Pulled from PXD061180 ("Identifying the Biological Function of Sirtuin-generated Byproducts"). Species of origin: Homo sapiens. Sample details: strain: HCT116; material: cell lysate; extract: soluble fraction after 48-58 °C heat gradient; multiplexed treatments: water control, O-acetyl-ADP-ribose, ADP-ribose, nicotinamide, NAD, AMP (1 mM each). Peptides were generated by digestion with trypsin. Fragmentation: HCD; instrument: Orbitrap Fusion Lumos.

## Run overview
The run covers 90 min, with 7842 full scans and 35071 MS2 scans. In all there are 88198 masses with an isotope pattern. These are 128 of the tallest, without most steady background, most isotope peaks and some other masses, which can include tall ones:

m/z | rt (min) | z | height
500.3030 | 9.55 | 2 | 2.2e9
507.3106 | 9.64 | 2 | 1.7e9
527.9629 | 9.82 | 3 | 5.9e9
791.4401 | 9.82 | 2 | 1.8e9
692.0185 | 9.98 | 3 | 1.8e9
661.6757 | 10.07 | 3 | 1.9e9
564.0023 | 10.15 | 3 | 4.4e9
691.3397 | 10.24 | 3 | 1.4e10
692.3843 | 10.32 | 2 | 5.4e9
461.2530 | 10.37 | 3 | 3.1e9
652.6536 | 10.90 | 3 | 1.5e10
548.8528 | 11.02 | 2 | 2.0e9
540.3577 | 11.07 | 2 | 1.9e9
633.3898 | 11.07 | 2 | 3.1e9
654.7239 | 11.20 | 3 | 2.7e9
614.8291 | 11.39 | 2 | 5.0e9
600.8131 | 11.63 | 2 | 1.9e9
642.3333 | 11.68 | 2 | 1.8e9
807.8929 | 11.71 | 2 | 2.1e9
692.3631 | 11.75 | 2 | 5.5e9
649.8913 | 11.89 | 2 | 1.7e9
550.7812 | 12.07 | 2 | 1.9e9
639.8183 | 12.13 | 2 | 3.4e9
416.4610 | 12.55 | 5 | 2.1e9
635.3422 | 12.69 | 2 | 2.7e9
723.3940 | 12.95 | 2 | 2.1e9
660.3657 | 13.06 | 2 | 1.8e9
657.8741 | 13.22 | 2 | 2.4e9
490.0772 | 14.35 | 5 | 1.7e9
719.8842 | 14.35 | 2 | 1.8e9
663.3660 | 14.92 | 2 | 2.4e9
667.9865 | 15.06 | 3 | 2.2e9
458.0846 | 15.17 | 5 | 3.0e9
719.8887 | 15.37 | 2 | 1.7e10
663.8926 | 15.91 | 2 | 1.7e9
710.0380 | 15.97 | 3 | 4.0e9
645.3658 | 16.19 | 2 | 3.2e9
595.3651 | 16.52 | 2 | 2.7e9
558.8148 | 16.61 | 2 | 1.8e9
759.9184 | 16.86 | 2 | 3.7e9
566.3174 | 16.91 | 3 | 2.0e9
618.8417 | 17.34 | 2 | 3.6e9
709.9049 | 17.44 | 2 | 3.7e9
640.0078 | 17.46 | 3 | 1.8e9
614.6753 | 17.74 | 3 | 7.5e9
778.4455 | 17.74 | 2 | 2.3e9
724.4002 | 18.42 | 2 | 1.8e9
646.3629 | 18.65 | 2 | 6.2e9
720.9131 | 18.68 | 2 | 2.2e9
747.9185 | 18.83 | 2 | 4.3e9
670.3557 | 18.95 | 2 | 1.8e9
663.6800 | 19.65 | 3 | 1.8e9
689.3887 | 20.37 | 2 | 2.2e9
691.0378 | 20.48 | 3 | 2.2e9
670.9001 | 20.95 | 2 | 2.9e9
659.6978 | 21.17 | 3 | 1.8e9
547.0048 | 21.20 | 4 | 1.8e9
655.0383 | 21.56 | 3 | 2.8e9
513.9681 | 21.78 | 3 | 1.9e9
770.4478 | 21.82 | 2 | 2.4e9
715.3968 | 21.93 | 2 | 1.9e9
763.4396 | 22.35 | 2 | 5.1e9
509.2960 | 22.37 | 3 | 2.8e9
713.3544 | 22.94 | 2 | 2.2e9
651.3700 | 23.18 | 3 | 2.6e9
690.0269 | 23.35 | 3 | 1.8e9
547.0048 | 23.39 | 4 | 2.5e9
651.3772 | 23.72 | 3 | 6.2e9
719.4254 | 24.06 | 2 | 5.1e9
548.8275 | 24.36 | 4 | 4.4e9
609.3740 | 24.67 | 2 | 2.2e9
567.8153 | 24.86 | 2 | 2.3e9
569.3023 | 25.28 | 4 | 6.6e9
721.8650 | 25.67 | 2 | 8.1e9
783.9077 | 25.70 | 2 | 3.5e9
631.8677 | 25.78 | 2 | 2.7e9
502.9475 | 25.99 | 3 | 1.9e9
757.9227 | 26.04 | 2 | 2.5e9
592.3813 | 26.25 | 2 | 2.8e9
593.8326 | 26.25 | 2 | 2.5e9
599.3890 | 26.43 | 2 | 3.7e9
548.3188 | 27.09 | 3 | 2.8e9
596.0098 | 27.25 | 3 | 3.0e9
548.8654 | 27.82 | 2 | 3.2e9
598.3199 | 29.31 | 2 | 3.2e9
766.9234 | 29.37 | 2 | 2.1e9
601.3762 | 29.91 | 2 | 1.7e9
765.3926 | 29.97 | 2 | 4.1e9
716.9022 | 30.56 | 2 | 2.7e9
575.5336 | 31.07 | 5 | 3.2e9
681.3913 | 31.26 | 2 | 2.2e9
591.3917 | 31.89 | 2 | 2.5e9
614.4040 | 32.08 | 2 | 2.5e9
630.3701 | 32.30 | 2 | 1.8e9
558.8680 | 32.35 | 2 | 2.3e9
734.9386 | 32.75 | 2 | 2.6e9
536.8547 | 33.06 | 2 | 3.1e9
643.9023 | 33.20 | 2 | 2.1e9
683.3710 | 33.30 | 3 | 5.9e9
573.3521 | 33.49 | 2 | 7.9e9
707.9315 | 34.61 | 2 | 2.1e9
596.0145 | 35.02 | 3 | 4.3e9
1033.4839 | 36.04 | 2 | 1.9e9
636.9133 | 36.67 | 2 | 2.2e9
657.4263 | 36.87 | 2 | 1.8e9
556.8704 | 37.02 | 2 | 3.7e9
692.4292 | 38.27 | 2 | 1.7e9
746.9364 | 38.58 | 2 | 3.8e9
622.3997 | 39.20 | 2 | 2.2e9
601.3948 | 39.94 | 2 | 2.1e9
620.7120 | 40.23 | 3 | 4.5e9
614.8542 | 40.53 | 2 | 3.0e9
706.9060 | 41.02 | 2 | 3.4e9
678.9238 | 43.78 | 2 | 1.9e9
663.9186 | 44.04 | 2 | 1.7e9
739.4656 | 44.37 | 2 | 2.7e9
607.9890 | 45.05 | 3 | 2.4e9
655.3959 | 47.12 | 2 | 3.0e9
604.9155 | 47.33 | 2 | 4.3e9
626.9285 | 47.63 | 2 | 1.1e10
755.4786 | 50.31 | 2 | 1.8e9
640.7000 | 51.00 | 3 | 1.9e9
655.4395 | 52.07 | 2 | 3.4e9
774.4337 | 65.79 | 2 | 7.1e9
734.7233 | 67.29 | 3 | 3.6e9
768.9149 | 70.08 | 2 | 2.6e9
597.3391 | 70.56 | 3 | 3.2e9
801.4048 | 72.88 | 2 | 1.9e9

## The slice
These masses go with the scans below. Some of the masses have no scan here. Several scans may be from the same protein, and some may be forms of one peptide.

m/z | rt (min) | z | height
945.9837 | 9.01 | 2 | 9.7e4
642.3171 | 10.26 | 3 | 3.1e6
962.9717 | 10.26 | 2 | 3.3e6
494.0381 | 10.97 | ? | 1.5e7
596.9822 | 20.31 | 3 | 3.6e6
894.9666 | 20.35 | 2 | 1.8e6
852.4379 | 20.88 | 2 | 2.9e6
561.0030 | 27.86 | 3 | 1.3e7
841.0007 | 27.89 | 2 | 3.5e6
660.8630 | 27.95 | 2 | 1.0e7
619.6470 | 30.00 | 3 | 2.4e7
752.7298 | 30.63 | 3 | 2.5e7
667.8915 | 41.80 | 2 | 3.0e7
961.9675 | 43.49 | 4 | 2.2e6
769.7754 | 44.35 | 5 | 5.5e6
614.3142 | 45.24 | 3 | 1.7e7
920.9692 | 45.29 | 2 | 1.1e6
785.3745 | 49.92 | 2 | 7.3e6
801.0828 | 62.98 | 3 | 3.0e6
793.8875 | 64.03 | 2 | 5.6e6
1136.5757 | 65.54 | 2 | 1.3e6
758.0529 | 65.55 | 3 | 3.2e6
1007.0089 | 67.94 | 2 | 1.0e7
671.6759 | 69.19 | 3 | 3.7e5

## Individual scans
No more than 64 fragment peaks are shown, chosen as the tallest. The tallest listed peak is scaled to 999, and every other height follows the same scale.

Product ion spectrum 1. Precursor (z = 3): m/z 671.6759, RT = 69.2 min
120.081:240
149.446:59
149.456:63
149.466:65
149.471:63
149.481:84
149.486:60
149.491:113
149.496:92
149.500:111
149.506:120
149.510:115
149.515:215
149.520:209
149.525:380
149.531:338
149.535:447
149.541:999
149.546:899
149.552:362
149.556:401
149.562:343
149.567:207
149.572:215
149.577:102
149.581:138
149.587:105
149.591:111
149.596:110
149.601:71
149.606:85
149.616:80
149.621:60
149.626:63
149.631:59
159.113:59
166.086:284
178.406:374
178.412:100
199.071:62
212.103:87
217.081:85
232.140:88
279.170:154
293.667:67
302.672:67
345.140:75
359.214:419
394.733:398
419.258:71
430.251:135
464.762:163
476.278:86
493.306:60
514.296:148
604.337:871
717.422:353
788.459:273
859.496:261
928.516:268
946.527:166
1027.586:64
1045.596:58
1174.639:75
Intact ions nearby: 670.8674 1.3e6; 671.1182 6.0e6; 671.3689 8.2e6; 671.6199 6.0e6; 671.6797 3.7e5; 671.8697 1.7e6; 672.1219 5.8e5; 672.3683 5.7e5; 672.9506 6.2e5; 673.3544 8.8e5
Ranked matches:
1. (+304.21)-NGQLAASVETAGDSELF | very strong, 99%
Ions assigned:
ion	m/z
immonium F	120.081
y1+	166.086
y2+	279.170
TAGD internal	345.140
b1+	419.258
b2+	476.278
b3+	604.337
b4+	717.422
b5+	788.459
b6+	859.496
b7-H2O+	928.516
b7+	946.527
b8-H2O+	1027.586
b8+	1045.596
b9+	1174.639

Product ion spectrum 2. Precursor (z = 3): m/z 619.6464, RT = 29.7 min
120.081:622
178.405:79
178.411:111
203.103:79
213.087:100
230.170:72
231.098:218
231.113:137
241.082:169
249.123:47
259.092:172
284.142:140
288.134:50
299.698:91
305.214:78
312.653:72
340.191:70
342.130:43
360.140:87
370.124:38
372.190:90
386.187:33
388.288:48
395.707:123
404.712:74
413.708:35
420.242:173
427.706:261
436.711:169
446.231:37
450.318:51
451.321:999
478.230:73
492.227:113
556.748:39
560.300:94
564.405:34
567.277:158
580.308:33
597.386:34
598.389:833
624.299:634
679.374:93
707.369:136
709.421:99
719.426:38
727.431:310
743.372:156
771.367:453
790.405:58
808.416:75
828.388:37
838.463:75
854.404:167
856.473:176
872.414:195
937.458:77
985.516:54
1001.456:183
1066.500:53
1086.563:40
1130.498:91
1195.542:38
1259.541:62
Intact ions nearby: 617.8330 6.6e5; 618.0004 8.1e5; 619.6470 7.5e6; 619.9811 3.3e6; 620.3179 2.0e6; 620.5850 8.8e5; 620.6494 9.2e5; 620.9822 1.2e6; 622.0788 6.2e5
Ranked matches:
1. (+304.21)-DM(+15.99)GFTEEEFK(+304.21) | very strong, 99%
Ions assigned:
ion	m/z
immonium F	120.081
TE-CO internal	203.103
TE-H2O internal	213.087
TE internal	231.098
FT-H2O internal	231.113
EE-H2O internal	241.082
FT internal	249.123
EE internal	259.092
y2++	299.698
whole tag	305.214
TEE-H2O internal	342.130
TEE internal	360.140
b1+	420.242
y1+	451.321
b3-CH4SO+	560.300
b2+	567.277
y2+	598.389
b3+	624.299
b4-CH4SO+	707.369
y3-H2O+	709.421
y3+	727.431
a4+	743.372
b4+	771.367
b5-CH4SO+	808.416
y4-H2O+	838.463
b5-H2O+	854.404
y4+	856.473
b5+	872.414
b6-CH4SO+	937.458
y5+	985.516
b6+	1001.456
b7-CH4SO+	1066.500
y6+	1086.563
b7+	1130.498
b8-CH4SO+	1195.542
b8+	1259.541

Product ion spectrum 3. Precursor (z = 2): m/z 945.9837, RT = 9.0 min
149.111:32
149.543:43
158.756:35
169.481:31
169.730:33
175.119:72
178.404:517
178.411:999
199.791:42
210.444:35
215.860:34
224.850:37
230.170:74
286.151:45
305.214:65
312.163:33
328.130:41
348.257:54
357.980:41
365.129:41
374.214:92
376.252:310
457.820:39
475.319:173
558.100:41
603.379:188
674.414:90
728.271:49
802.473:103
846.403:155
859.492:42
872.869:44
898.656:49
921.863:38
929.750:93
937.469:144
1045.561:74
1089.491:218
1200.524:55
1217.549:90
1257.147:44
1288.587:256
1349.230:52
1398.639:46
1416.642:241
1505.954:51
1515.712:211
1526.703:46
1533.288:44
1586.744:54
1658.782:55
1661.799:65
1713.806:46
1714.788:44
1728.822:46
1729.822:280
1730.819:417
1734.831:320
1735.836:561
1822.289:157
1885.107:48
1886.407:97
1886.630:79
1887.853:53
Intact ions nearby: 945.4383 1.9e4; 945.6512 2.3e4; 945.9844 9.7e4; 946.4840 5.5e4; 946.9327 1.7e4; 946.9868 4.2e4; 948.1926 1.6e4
Ranked matches:
1. (+304.21)-AVQAQGGESQQEAQR | very strong, 99%
Ions assigned:
ion	m/z
y1+	175.119
y2-NH3+	286.151
whole tag	305.214
a1+	348.257
y3+	374.214
b1+	376.252
b2+	475.319
b3+	603.379
b4+	674.414
b5+	802.473
y7+	846.403
b6+	859.492
prec-NH3++	937.469
b8+	1045.561
y10+	1089.491
y11-NH3+	1200.524
y11+	1217.549
y12+	1288.587
y13-H2O+	1398.639
y13+	1416.642
y14+	1515.712

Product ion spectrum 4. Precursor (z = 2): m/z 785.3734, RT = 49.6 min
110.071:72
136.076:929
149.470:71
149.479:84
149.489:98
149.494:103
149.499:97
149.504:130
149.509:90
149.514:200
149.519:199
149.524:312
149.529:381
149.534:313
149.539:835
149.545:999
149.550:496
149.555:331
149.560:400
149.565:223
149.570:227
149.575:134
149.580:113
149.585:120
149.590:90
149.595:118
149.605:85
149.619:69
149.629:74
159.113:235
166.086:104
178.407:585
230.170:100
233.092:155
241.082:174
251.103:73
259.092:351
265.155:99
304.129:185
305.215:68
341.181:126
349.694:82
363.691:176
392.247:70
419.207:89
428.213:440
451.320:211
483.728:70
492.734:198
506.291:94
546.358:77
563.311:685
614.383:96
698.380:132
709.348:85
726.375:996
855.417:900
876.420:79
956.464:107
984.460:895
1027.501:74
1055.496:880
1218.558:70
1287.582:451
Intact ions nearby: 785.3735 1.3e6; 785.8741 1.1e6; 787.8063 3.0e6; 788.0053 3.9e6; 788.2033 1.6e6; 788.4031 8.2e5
Ranked matches:
1. (+304.21)-SNGYEEAYSVF | very strong, 99%
Ions assigned:
ion	m/z
immonium Y	136.076
y1+	166.086
y2+	265.155
whole tag	305.215
b1+	392.247
b2+	506.291
b3+	563.311
a4+	698.380
b4-NH3+	709.348
b4+	726.375
b5+	855.417
a6+	956.464
b6+	984.460
a7+	1027.501
b7+	1055.496
b8+	1218.558
b9-H2O+	1287.582

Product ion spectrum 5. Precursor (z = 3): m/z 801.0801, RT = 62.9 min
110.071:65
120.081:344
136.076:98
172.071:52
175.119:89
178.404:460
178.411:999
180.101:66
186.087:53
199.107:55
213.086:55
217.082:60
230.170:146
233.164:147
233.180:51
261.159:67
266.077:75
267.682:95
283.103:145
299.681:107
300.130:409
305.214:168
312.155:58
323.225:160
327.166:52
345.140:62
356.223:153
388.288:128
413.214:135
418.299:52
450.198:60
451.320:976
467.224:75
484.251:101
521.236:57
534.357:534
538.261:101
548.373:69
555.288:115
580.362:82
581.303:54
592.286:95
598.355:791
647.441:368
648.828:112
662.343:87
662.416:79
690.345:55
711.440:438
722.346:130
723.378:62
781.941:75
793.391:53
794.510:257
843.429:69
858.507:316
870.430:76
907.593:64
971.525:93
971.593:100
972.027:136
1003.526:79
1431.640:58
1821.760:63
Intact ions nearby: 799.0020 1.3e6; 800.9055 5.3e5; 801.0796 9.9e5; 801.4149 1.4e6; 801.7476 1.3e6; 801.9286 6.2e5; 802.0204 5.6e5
Ranked matches:
1. NGQLAASVETAGDSELFLM(+15.99)K(+304.21) | very strong, 99%
Ions assigned:
ion	m/z
immonium F	120.081
b2+	172.071
GQ internal	186.087
SE internal	217.082
LF-CO internal	233.164
LF internal	261.159
y2-CH4SO++	267.682
b3-NH3+	283.103
y2++	299.681
b3+	300.130
whole tag	305.214
TAGD internal	345.140
y3++	356.223
b4+	413.214
y1+	451.320
b5-NH3+	467.224
b5+	484.251
y2-CH4SO+	534.357
b6-NH3+	538.261
b6+	555.288
y2+	598.355
y3-CH4SO+	647.441
y3+	711.440
b8-H2O+	723.378
y4-CH4SO+	794.510
y4+	858.507
b9+	870.430
y5-CH4SO+	907.593
y5+	971.593

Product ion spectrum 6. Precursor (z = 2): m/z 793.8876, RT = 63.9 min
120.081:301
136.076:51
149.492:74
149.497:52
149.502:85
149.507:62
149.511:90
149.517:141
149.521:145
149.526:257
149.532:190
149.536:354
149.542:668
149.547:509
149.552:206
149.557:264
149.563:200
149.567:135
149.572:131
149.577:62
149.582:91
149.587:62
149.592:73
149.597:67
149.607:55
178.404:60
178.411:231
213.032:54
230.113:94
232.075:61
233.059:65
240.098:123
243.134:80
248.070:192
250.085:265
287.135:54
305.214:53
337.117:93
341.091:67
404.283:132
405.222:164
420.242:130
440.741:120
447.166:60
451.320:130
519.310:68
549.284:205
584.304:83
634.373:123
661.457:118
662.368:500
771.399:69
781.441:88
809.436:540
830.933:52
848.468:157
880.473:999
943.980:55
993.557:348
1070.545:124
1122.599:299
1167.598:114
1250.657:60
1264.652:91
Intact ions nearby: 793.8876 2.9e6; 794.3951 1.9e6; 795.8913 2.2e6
Ranked matches:
1. (+304.21)-DELFALEQSC(+57.02)A | very strong, 99%
Ions assigned:
ion	m/z
immonium F	120.081
y2-H2O+	232.075
y2+	250.085
whole tag	305.214
y3+	337.117
b1+	420.242
y4-H2O+	447.166
b2+	549.284
a3+	634.373
b3+	662.368
a4+	781.441
b4+	809.436
b5+	880.473
b6+	993.557
b7+	1122.599
b8+	1250.657

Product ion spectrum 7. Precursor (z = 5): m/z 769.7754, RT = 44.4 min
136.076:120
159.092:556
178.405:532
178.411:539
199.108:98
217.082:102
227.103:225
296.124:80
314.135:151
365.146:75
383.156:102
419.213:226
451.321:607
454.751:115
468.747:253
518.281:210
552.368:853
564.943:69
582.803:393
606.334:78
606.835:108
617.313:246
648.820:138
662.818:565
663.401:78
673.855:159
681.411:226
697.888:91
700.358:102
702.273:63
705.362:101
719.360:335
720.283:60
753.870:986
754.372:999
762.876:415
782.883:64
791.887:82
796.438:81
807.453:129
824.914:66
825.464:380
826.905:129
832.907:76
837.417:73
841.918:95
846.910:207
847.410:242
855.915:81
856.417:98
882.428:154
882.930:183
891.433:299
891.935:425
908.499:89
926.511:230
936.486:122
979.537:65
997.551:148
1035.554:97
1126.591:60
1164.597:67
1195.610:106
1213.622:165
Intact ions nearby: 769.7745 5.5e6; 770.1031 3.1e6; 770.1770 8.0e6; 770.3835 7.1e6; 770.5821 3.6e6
Ranked matches:
1. (+304.21)-EHEHVVEC(+57.02)ISWAPESSYSSISEATGSETK(+304.21) | very strong, 99%
Ions assigned:
ion	m/z
immonium Y	136.076
immonium W	159.092
PE-CO internal	199.108
ES internal	217.082
PE internal	227.103
PES-H2O internal	296.124
PES internal	314.135
b4++	419.213
y1+	451.321
y6-H2O++	454.751
b5++	468.747
b6++	518.281
y2+	552.368
b7++	582.803
b8++	662.818
y3-H2O+	663.401
y3+	681.411
b3+	700.358
b9++	719.360
b10-H2O++	753.870
b10-H2O++ iso1	754.372
b10++	762.876
y5-H2O+	807.453
y5+	825.464
b4+	837.417
b11-H2O++	846.910
b11-H2O++ iso1	847.410
b11++	855.915
b11++ iso1	856.417
b12-H2O++	882.428
b12-H2O++ iso1	882.930
b12++	891.433
b12++ iso1	891.935
y6-H2O+	908.499
y6+	926.511
b5+	936.486
y7-H2O+	979.537
y7+	997.551
b6+	1035.554
y8+	1126.591
b7+	1164.597
y9-H2O+	1195.610
y9+	1213.622

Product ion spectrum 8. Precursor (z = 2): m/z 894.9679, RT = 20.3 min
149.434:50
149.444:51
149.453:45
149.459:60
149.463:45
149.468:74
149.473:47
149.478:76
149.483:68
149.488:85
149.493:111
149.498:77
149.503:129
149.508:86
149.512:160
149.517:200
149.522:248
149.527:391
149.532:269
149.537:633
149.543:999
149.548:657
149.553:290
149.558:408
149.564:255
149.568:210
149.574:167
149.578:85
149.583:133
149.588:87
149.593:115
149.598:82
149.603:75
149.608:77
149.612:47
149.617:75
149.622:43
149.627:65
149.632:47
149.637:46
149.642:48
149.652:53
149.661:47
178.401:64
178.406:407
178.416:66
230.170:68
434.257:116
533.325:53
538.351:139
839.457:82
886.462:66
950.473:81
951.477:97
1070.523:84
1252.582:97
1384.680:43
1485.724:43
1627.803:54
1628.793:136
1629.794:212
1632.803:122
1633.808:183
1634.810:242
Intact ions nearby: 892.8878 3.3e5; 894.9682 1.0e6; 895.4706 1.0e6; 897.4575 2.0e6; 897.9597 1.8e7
Ranked matches:
1. (+304.21)-EVNSTDWDSK(+304.21) | strong, 90%
Ions assigned:
ion	m/z
b1+	434.257
b2+	533.325
y2+	538.351
y4+	839.457
b6+	950.473
b6+ iso1	951.477

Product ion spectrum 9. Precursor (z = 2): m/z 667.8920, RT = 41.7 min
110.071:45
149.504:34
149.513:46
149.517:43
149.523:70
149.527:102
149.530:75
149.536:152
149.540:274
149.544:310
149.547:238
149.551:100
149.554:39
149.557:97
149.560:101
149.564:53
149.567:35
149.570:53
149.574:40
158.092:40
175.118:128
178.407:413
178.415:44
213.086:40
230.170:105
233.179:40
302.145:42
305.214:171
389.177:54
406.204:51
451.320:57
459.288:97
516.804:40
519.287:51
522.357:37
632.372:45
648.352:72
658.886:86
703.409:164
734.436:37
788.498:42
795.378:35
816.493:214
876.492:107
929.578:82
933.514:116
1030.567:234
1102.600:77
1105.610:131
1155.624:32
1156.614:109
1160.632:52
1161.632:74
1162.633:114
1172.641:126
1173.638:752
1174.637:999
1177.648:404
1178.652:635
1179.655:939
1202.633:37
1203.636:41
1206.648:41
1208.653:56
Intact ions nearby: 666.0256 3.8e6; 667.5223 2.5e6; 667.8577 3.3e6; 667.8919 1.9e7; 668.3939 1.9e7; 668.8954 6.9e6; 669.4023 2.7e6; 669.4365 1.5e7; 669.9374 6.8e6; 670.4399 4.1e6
Ranked matches:
1. (+304.21)-PGPFLLSGSR | strong, 90%
Ions assigned:
ion	m/z
y1-NH3+	158.092
y1+	175.118
y3-NH3+	302.145
whole tag	305.214
y4-NH3+	389.177
y4+	406.204
b2+	459.288
y5+	519.287
y6+	632.372
prec-H2O++	658.886
b4+	703.409
a5+	788.498
b5+	816.493
y8+	876.492
b6+	929.578
y9+	933.514

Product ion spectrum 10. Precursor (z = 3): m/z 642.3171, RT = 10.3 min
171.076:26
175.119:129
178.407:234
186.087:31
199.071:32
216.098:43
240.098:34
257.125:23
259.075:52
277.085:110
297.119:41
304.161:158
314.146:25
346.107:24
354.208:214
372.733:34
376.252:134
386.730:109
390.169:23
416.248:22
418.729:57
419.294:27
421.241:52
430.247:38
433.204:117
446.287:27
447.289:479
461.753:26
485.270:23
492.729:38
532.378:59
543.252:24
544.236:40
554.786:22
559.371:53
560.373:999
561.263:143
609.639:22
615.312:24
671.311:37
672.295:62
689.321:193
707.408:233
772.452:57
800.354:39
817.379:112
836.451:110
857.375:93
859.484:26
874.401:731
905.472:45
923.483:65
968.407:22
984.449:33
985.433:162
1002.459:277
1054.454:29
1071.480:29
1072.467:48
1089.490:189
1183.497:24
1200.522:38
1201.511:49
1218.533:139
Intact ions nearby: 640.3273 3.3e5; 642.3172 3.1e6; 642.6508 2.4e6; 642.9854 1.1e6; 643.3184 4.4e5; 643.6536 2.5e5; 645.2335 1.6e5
Ranked matches:
1. (+304.21)-AALM(+15.99)ESQGQQQEER | very strong, 99%
Ions assigned:
ion	m/z
y1+	175.119
QG internal	186.087
SQ internal	216.098
QQ internal	257.125
M(+15.99)E-H2O internal	259.075
M(+15.99)E internal	277.085
y2+	304.161
QGQ internal	314.146
b1+	376.252
LM(+15.99)E internal	390.169
a2+	419.294
y3+	433.204
b2+	447.289
y8-H2O++	492.729
a3+	532.378
y4-H2O+	543.252
y4-NH3+	544.236
b3+	560.373
y4+	561.263
y5-H2O+	671.311
y5-NH3+	672.295
y5+	689.321
b4+	707.408
b5-CH4SO+	772.452
y6-NH3+	800.354
y6+	817.379
b5+	836.451
y7-NH3+	857.375
b6-CH4SO+	859.484
y7+	874.401
b6-H2O+	905.472
b6+	923.483
y8-H2O+	984.449
y8-NH3+	985.433
y8+	1002.459
y9-H2O+	1071.480
y9-NH3+	1072.467
y9+	1089.490
y10-H2O+	1200.522
y10-NH3+	1201.511
y10+	1218.533

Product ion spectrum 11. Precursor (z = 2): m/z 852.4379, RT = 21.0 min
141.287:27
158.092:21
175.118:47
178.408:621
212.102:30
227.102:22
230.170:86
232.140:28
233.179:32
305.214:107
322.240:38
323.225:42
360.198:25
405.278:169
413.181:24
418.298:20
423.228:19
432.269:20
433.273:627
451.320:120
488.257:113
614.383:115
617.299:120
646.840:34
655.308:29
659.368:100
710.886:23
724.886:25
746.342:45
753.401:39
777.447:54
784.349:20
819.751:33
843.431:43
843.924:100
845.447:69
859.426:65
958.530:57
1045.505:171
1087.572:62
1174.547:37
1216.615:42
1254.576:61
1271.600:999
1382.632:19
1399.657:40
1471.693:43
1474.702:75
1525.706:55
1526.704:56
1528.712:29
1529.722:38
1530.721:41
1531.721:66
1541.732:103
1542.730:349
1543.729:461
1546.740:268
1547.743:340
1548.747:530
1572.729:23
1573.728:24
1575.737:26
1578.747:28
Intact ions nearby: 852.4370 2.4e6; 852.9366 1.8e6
Ranked matches:
1. (+304.21)-QPEWLEEQQGR | very strong, 99%
Ions assigned:
ion	m/z
y1-NH3+	158.092
y1+	175.118
PE internal	227.102
y2+	232.140
whole tag	305.214
y3+	360.198
a1+	405.278
PEW internal	413.181
b1+	433.273
y4+	488.257
y5+	617.299
PEWLE internal	655.308
b3+	659.368
y6+	746.342
PEWLEE internal	784.349
prec-H2O++	843.431
prec-NH3++	843.924
b4+	845.447
y7+	859.426
b5+	958.530
y8+	1045.505
b6+	1087.572
y9+	1174.547
b7+	1216.615
y10-NH3+	1254.576
y10+	1271.600

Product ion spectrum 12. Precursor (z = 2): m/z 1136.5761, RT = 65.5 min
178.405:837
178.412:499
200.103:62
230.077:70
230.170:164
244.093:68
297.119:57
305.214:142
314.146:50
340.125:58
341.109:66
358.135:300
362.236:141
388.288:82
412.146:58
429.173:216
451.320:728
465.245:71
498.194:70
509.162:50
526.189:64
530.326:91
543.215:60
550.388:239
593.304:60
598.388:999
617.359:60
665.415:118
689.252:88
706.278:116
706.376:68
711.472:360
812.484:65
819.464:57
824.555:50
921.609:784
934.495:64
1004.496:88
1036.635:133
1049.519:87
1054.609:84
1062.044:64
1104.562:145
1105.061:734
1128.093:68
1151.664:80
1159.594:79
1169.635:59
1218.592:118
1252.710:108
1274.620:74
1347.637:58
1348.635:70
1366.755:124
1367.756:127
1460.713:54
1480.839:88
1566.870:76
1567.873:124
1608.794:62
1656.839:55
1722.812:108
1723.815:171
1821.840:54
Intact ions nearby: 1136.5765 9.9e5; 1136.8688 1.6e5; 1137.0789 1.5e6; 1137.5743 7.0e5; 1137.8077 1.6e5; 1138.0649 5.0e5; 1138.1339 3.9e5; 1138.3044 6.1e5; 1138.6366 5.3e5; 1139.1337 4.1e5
Ranked matches:
1. NDQANYSLNTDDPLIFK(+304.21) | very strong, 99%
Ions assigned:
ion	m/z
QA internal	200.103
b2+	230.077
DQ internal	244.093
whole tag	305.214
QAN internal	314.146
b3-H2O+	340.125
b3-NH3+	341.109
b3+	358.135
b4-NH3+	412.146
b4+	429.173
y1+	451.320
b5-NH3+	526.189
b5+	543.215
y2+	598.388
b6-NH3+	689.252
b6+	706.278
y3+	711.472
y4+	824.555
y5+	921.609
y6+	1036.635
y7+	1151.664
y8+	1252.710
y9+	1366.755
y9+ iso1	1367.756
y11+	1566.870
y11+ iso1	1567.873
b16+	1821.840

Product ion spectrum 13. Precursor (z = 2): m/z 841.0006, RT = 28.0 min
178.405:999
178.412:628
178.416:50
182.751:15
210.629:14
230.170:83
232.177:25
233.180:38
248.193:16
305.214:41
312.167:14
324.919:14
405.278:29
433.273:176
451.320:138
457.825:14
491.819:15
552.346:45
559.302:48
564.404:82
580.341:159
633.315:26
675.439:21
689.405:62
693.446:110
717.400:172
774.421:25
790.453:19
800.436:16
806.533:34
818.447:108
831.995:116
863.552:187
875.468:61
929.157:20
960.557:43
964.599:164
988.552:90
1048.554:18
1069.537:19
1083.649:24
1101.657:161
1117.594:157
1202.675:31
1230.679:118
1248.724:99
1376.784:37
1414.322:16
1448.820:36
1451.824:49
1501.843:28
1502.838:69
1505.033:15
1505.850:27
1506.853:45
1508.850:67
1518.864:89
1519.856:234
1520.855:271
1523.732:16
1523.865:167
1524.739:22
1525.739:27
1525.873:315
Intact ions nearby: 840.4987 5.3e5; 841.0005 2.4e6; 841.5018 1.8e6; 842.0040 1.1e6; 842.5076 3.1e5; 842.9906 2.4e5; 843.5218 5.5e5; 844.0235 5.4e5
Ranked matches:
1. (+304.21)-QFHTGIEIK(+304.21) | very strong, 99%
Ions assigned:
ion	m/z
whole tag	305.214
a1+	405.278
b1+	433.273
y1+	451.320
a2+	552.346
b7++	559.302
y2+	564.404
b2+	580.341
y3-H2O+	675.439
a3+	689.405
y3+	693.446
b3+	717.400
a4+	790.453
b4-H2O+	800.436
y4+	806.533
b4+	818.447
prec-H2O++	831.995
y5+	863.552
b5+	875.468
a6+	960.557
y6+	964.599
b6+	988.552
y7-H2O+	1083.649
y7+	1101.657
b7+	1117.594
b8+	1230.679
y8+	1248.724

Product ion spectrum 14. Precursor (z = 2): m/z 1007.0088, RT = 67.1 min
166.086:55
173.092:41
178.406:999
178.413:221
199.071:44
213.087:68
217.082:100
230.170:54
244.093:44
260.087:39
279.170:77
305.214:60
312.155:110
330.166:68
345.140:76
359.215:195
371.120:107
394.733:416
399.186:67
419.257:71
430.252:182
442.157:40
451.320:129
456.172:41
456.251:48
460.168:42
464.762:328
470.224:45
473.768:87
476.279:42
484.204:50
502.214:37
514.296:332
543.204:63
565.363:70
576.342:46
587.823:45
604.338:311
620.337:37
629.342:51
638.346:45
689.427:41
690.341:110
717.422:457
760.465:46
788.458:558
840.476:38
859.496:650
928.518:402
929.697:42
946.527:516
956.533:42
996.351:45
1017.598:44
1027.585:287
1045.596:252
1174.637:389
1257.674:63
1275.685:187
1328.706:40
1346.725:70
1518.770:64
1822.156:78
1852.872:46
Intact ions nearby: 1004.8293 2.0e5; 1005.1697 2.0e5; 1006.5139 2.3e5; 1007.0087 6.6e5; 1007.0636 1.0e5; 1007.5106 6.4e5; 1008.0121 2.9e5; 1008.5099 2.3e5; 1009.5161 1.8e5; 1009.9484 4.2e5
Same neutral mass as scan 1, at another charge, but 2 min earlier. The peaks in common include that scan's b4+, b5+, b6+, b7+, b8+, b9+, y1+ and y2+.
Ranked matches:
1. (+304.21)-NGQLAASVETAGDSELF | very strong, 99%
Ions assigned:
ion	m/z
y1+	166.086
TA internal	173.092
SE-H2O internal	199.071
SE internal	217.082
AGD internal	244.093
GDS internal	260.087
y2+	279.170
whole tag	305.214
VET-H2O internal	312.155
VET internal	330.166
TAGD internal	345.140
b1+	419.257
b2+	476.279
a3+	576.342
b3+	604.338
a4+	689.427
b4+	717.422
a5+	760.465
b5+	788.458
b6+	859.496
b7-H2O+	928.518
b7+	946.527
a8+	1017.598
b8-H2O+	1027.585
b8+	1045.596
b9+	1174.637
b10-H2O+	1257.674
b10+	1275.685
b11-H2O+	1328.706
b11+	1346.725
b13+	1518.770

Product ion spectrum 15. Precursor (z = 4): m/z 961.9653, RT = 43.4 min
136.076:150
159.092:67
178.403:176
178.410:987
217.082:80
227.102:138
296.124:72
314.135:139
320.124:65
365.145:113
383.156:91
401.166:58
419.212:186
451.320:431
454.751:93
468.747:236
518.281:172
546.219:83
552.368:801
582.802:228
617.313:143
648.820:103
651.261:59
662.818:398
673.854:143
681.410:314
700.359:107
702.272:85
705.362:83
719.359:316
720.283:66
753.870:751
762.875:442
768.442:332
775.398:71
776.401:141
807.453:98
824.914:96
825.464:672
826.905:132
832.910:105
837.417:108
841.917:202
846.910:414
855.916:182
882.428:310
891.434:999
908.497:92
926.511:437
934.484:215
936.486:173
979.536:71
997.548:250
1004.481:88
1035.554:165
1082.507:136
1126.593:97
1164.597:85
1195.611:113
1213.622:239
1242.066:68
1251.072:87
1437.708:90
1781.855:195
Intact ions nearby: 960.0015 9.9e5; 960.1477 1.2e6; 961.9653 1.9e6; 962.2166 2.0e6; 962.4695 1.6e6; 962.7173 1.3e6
Same neutral mass as scan 7, at another charge. The peaks in common include scan 7's y1+, y2+, y3+, y5+, y6+, y7+, y8+ and y9+.
Ranked matches:
1. (+304.21)-EHEHVVEC(+57.02)ISWAPESSYSSISEATGSETK(+304.21) | very strong, 99%
Ions assigned:
ion	m/z
immonium Y	136.076
immonium W	159.092
ES internal	217.082
PE internal	227.102
PES-H2O internal	296.124
PES internal	314.135
PESS internal	401.166
b4++	419.212
y1+	451.320
y6-H2O++	454.751
b5++	468.747
b6++	518.281
y2+	552.368
b7++	582.802
PESSYS internal	651.261
b8++	662.818
y3+	681.410
b3+	700.359
b9++	719.359
b10-H2O++	753.870
b10++	762.875
y4+	768.442
y5-H2O+	807.453
y5+	825.464
b4+	837.417
b11-H2O++	846.910
b11++	855.916
b12-H2O++	882.428
b12++	891.434
y6-H2O+	908.497
y6+	926.511
b5+	936.486
y7-H2O+	979.536
y7+	997.548
b14++	1004.481
b6+	1035.554
b16-H2O++	1082.507
y8+	1126.593
b7+	1164.597
y9-H2O+	1195.611
y9+	1213.622
b19-H2O++	1251.072
b9+	1437.708
b12+	1781.855

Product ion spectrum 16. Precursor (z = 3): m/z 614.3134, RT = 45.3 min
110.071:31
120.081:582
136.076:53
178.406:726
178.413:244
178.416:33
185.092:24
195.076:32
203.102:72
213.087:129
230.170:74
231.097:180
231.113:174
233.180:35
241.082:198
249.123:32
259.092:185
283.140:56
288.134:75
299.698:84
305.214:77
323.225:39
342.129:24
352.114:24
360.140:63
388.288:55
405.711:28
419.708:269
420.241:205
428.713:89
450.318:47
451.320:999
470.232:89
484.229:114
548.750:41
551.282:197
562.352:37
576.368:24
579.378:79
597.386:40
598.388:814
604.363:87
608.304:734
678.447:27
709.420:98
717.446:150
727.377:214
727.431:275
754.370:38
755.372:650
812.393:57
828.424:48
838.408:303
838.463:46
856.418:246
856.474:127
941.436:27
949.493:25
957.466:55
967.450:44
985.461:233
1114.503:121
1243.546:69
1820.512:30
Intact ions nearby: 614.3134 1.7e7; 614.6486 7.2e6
Against scan 2, this peptide measures about 16.00 Da lighter. The peaks in common include scan 2's b1+, y1+, y2+, y2++, y3+ and y4+. Shifted by that mass: that scan's b2+ to 551.282, b3+ to 608.304, b4+ to 755.372, b5+ to 856.418, b6+ to 985.461.
Ranked matches:
1. (+304.21)-DMGFTEEEFK(+304.21) | very strong, 99%
Ions assigned:
ion	m/z
immonium F	120.081
TE-CO internal	203.102
TE-H2O internal	213.087
TE internal	231.097
FT-H2O internal	231.113
EE-H2O internal	241.082
FT internal	249.123
EE internal	259.092
y2++	299.698
whole tag	305.214
TEE-H2O internal	342.129
TEE internal	360.140
b1+	420.241
y1+	451.320
b2+	551.282
y2+	598.388
b3+	608.304
y3-H2O+	709.420
a4+	727.377
y3+	727.431
b4+	755.372
a5+	828.424
b5-H2O+	838.408
y4-H2O+	838.463
b5+	856.418
y4+	856.474
a6+	957.466
b6-H2O+	967.450
b6+	985.461
b7+	1114.503
b8+	1243.546

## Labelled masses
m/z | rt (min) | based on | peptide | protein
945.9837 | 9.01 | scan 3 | (+304.21)-AVQAQGGESQQEAQR | NUMA1
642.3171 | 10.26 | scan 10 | (+304.21)-AALM(+15.99)ESQGQQQEER | NUMA1
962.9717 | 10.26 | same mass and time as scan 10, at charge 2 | (+304.21)-AALM(+15.99)ESQGQQQEER | NUMA1
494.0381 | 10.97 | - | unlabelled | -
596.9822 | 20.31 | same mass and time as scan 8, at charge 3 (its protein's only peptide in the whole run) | (+304.21)-EVNSTDWDSK(+304.21) | CHMP7 (rests on one peptide)
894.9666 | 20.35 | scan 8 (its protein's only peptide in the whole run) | (+304.21)-EVNSTDWDSK(+304.21) | CHMP7 (rests on one peptide)
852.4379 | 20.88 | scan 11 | (+304.21)-QPEWLEEQQGR | NUMA1
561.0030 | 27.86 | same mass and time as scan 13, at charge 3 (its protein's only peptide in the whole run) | (+304.21)-QFHTGIEIK(+304.21) | AGO2 (rests on one peptide)
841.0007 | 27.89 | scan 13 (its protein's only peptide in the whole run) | (+304.21)-QFHTGIEIK(+304.21) | AGO2 (rests on one peptide)
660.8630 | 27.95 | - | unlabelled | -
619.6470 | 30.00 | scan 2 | (+304.21)-DM(+15.99)GFTEEEFK(+304.21) | ADA
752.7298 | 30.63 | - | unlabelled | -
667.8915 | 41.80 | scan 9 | (+304.21)-PGPFLLSGSR | PAFAH1B1
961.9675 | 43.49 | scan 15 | (+304.21)-EHEHVVEC(+57.02)ISWAPESSYSSISEATGSETK(+304.21) | PAFAH1B1
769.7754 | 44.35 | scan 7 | (+304.21)-EHEHVVEC(+57.02)ISWAPESSYSSISEATGSETK(+304.21) | PAFAH1B1
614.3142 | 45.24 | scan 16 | (+304.21)-DMGFTEEEFK(+304.21) | ADA
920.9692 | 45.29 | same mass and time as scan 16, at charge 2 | (+304.21)-DMGFTEEEFK(+304.21) | ADA
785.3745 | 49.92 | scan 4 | (+304.21)-SNGYEEAYSVF | PAFAH1B1
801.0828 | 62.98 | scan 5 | NGQLAASVETAGDSELFLM(+15.99)K(+304.21) | FSCN1
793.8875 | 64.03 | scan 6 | (+304.21)-DELFALEQSC(+57.02)A | FSCN1
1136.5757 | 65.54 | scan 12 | NDQANYSLNTDDPLIFK(+304.21) | ADA
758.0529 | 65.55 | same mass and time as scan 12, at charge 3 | NDQANYSLNTDDPLIFK(+304.21) | ADA
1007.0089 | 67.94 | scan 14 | (+304.21)-NGQLAASVETAGDSELF | FSCN1
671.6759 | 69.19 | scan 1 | (+304.21)-NGQLAASVETAGDSELF | FSCN1

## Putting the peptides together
- Scans 1, 5, 6 and 14: 3 peptides of Fascin (FSCN1, Q16658). These scans cover residues 251-261 and 360-379 of its 493 residues.
- Scans 2, 12 and 16: 2 peptides of Adenosine deaminase (ADA, P00813). These scans cover residues 285-301 and 314-323 of its 363 residues.
- Scans 3, 10 and 11: 3 peptides of Nuclear mitotic apparatus protein 1 (NUMA1, Q14980). These scans cover residues 948-958, 986-999 and 1574-1588 of its 2115 residues.
- Scans 4, 7, 9 and 15: 3 peptides of Platelet-activating factor acetylhydrolase IB subunit beta (PAFAH1B1, P43034). These scans cover residues 21-31, 274-302 and 307-316 of its 410 residues.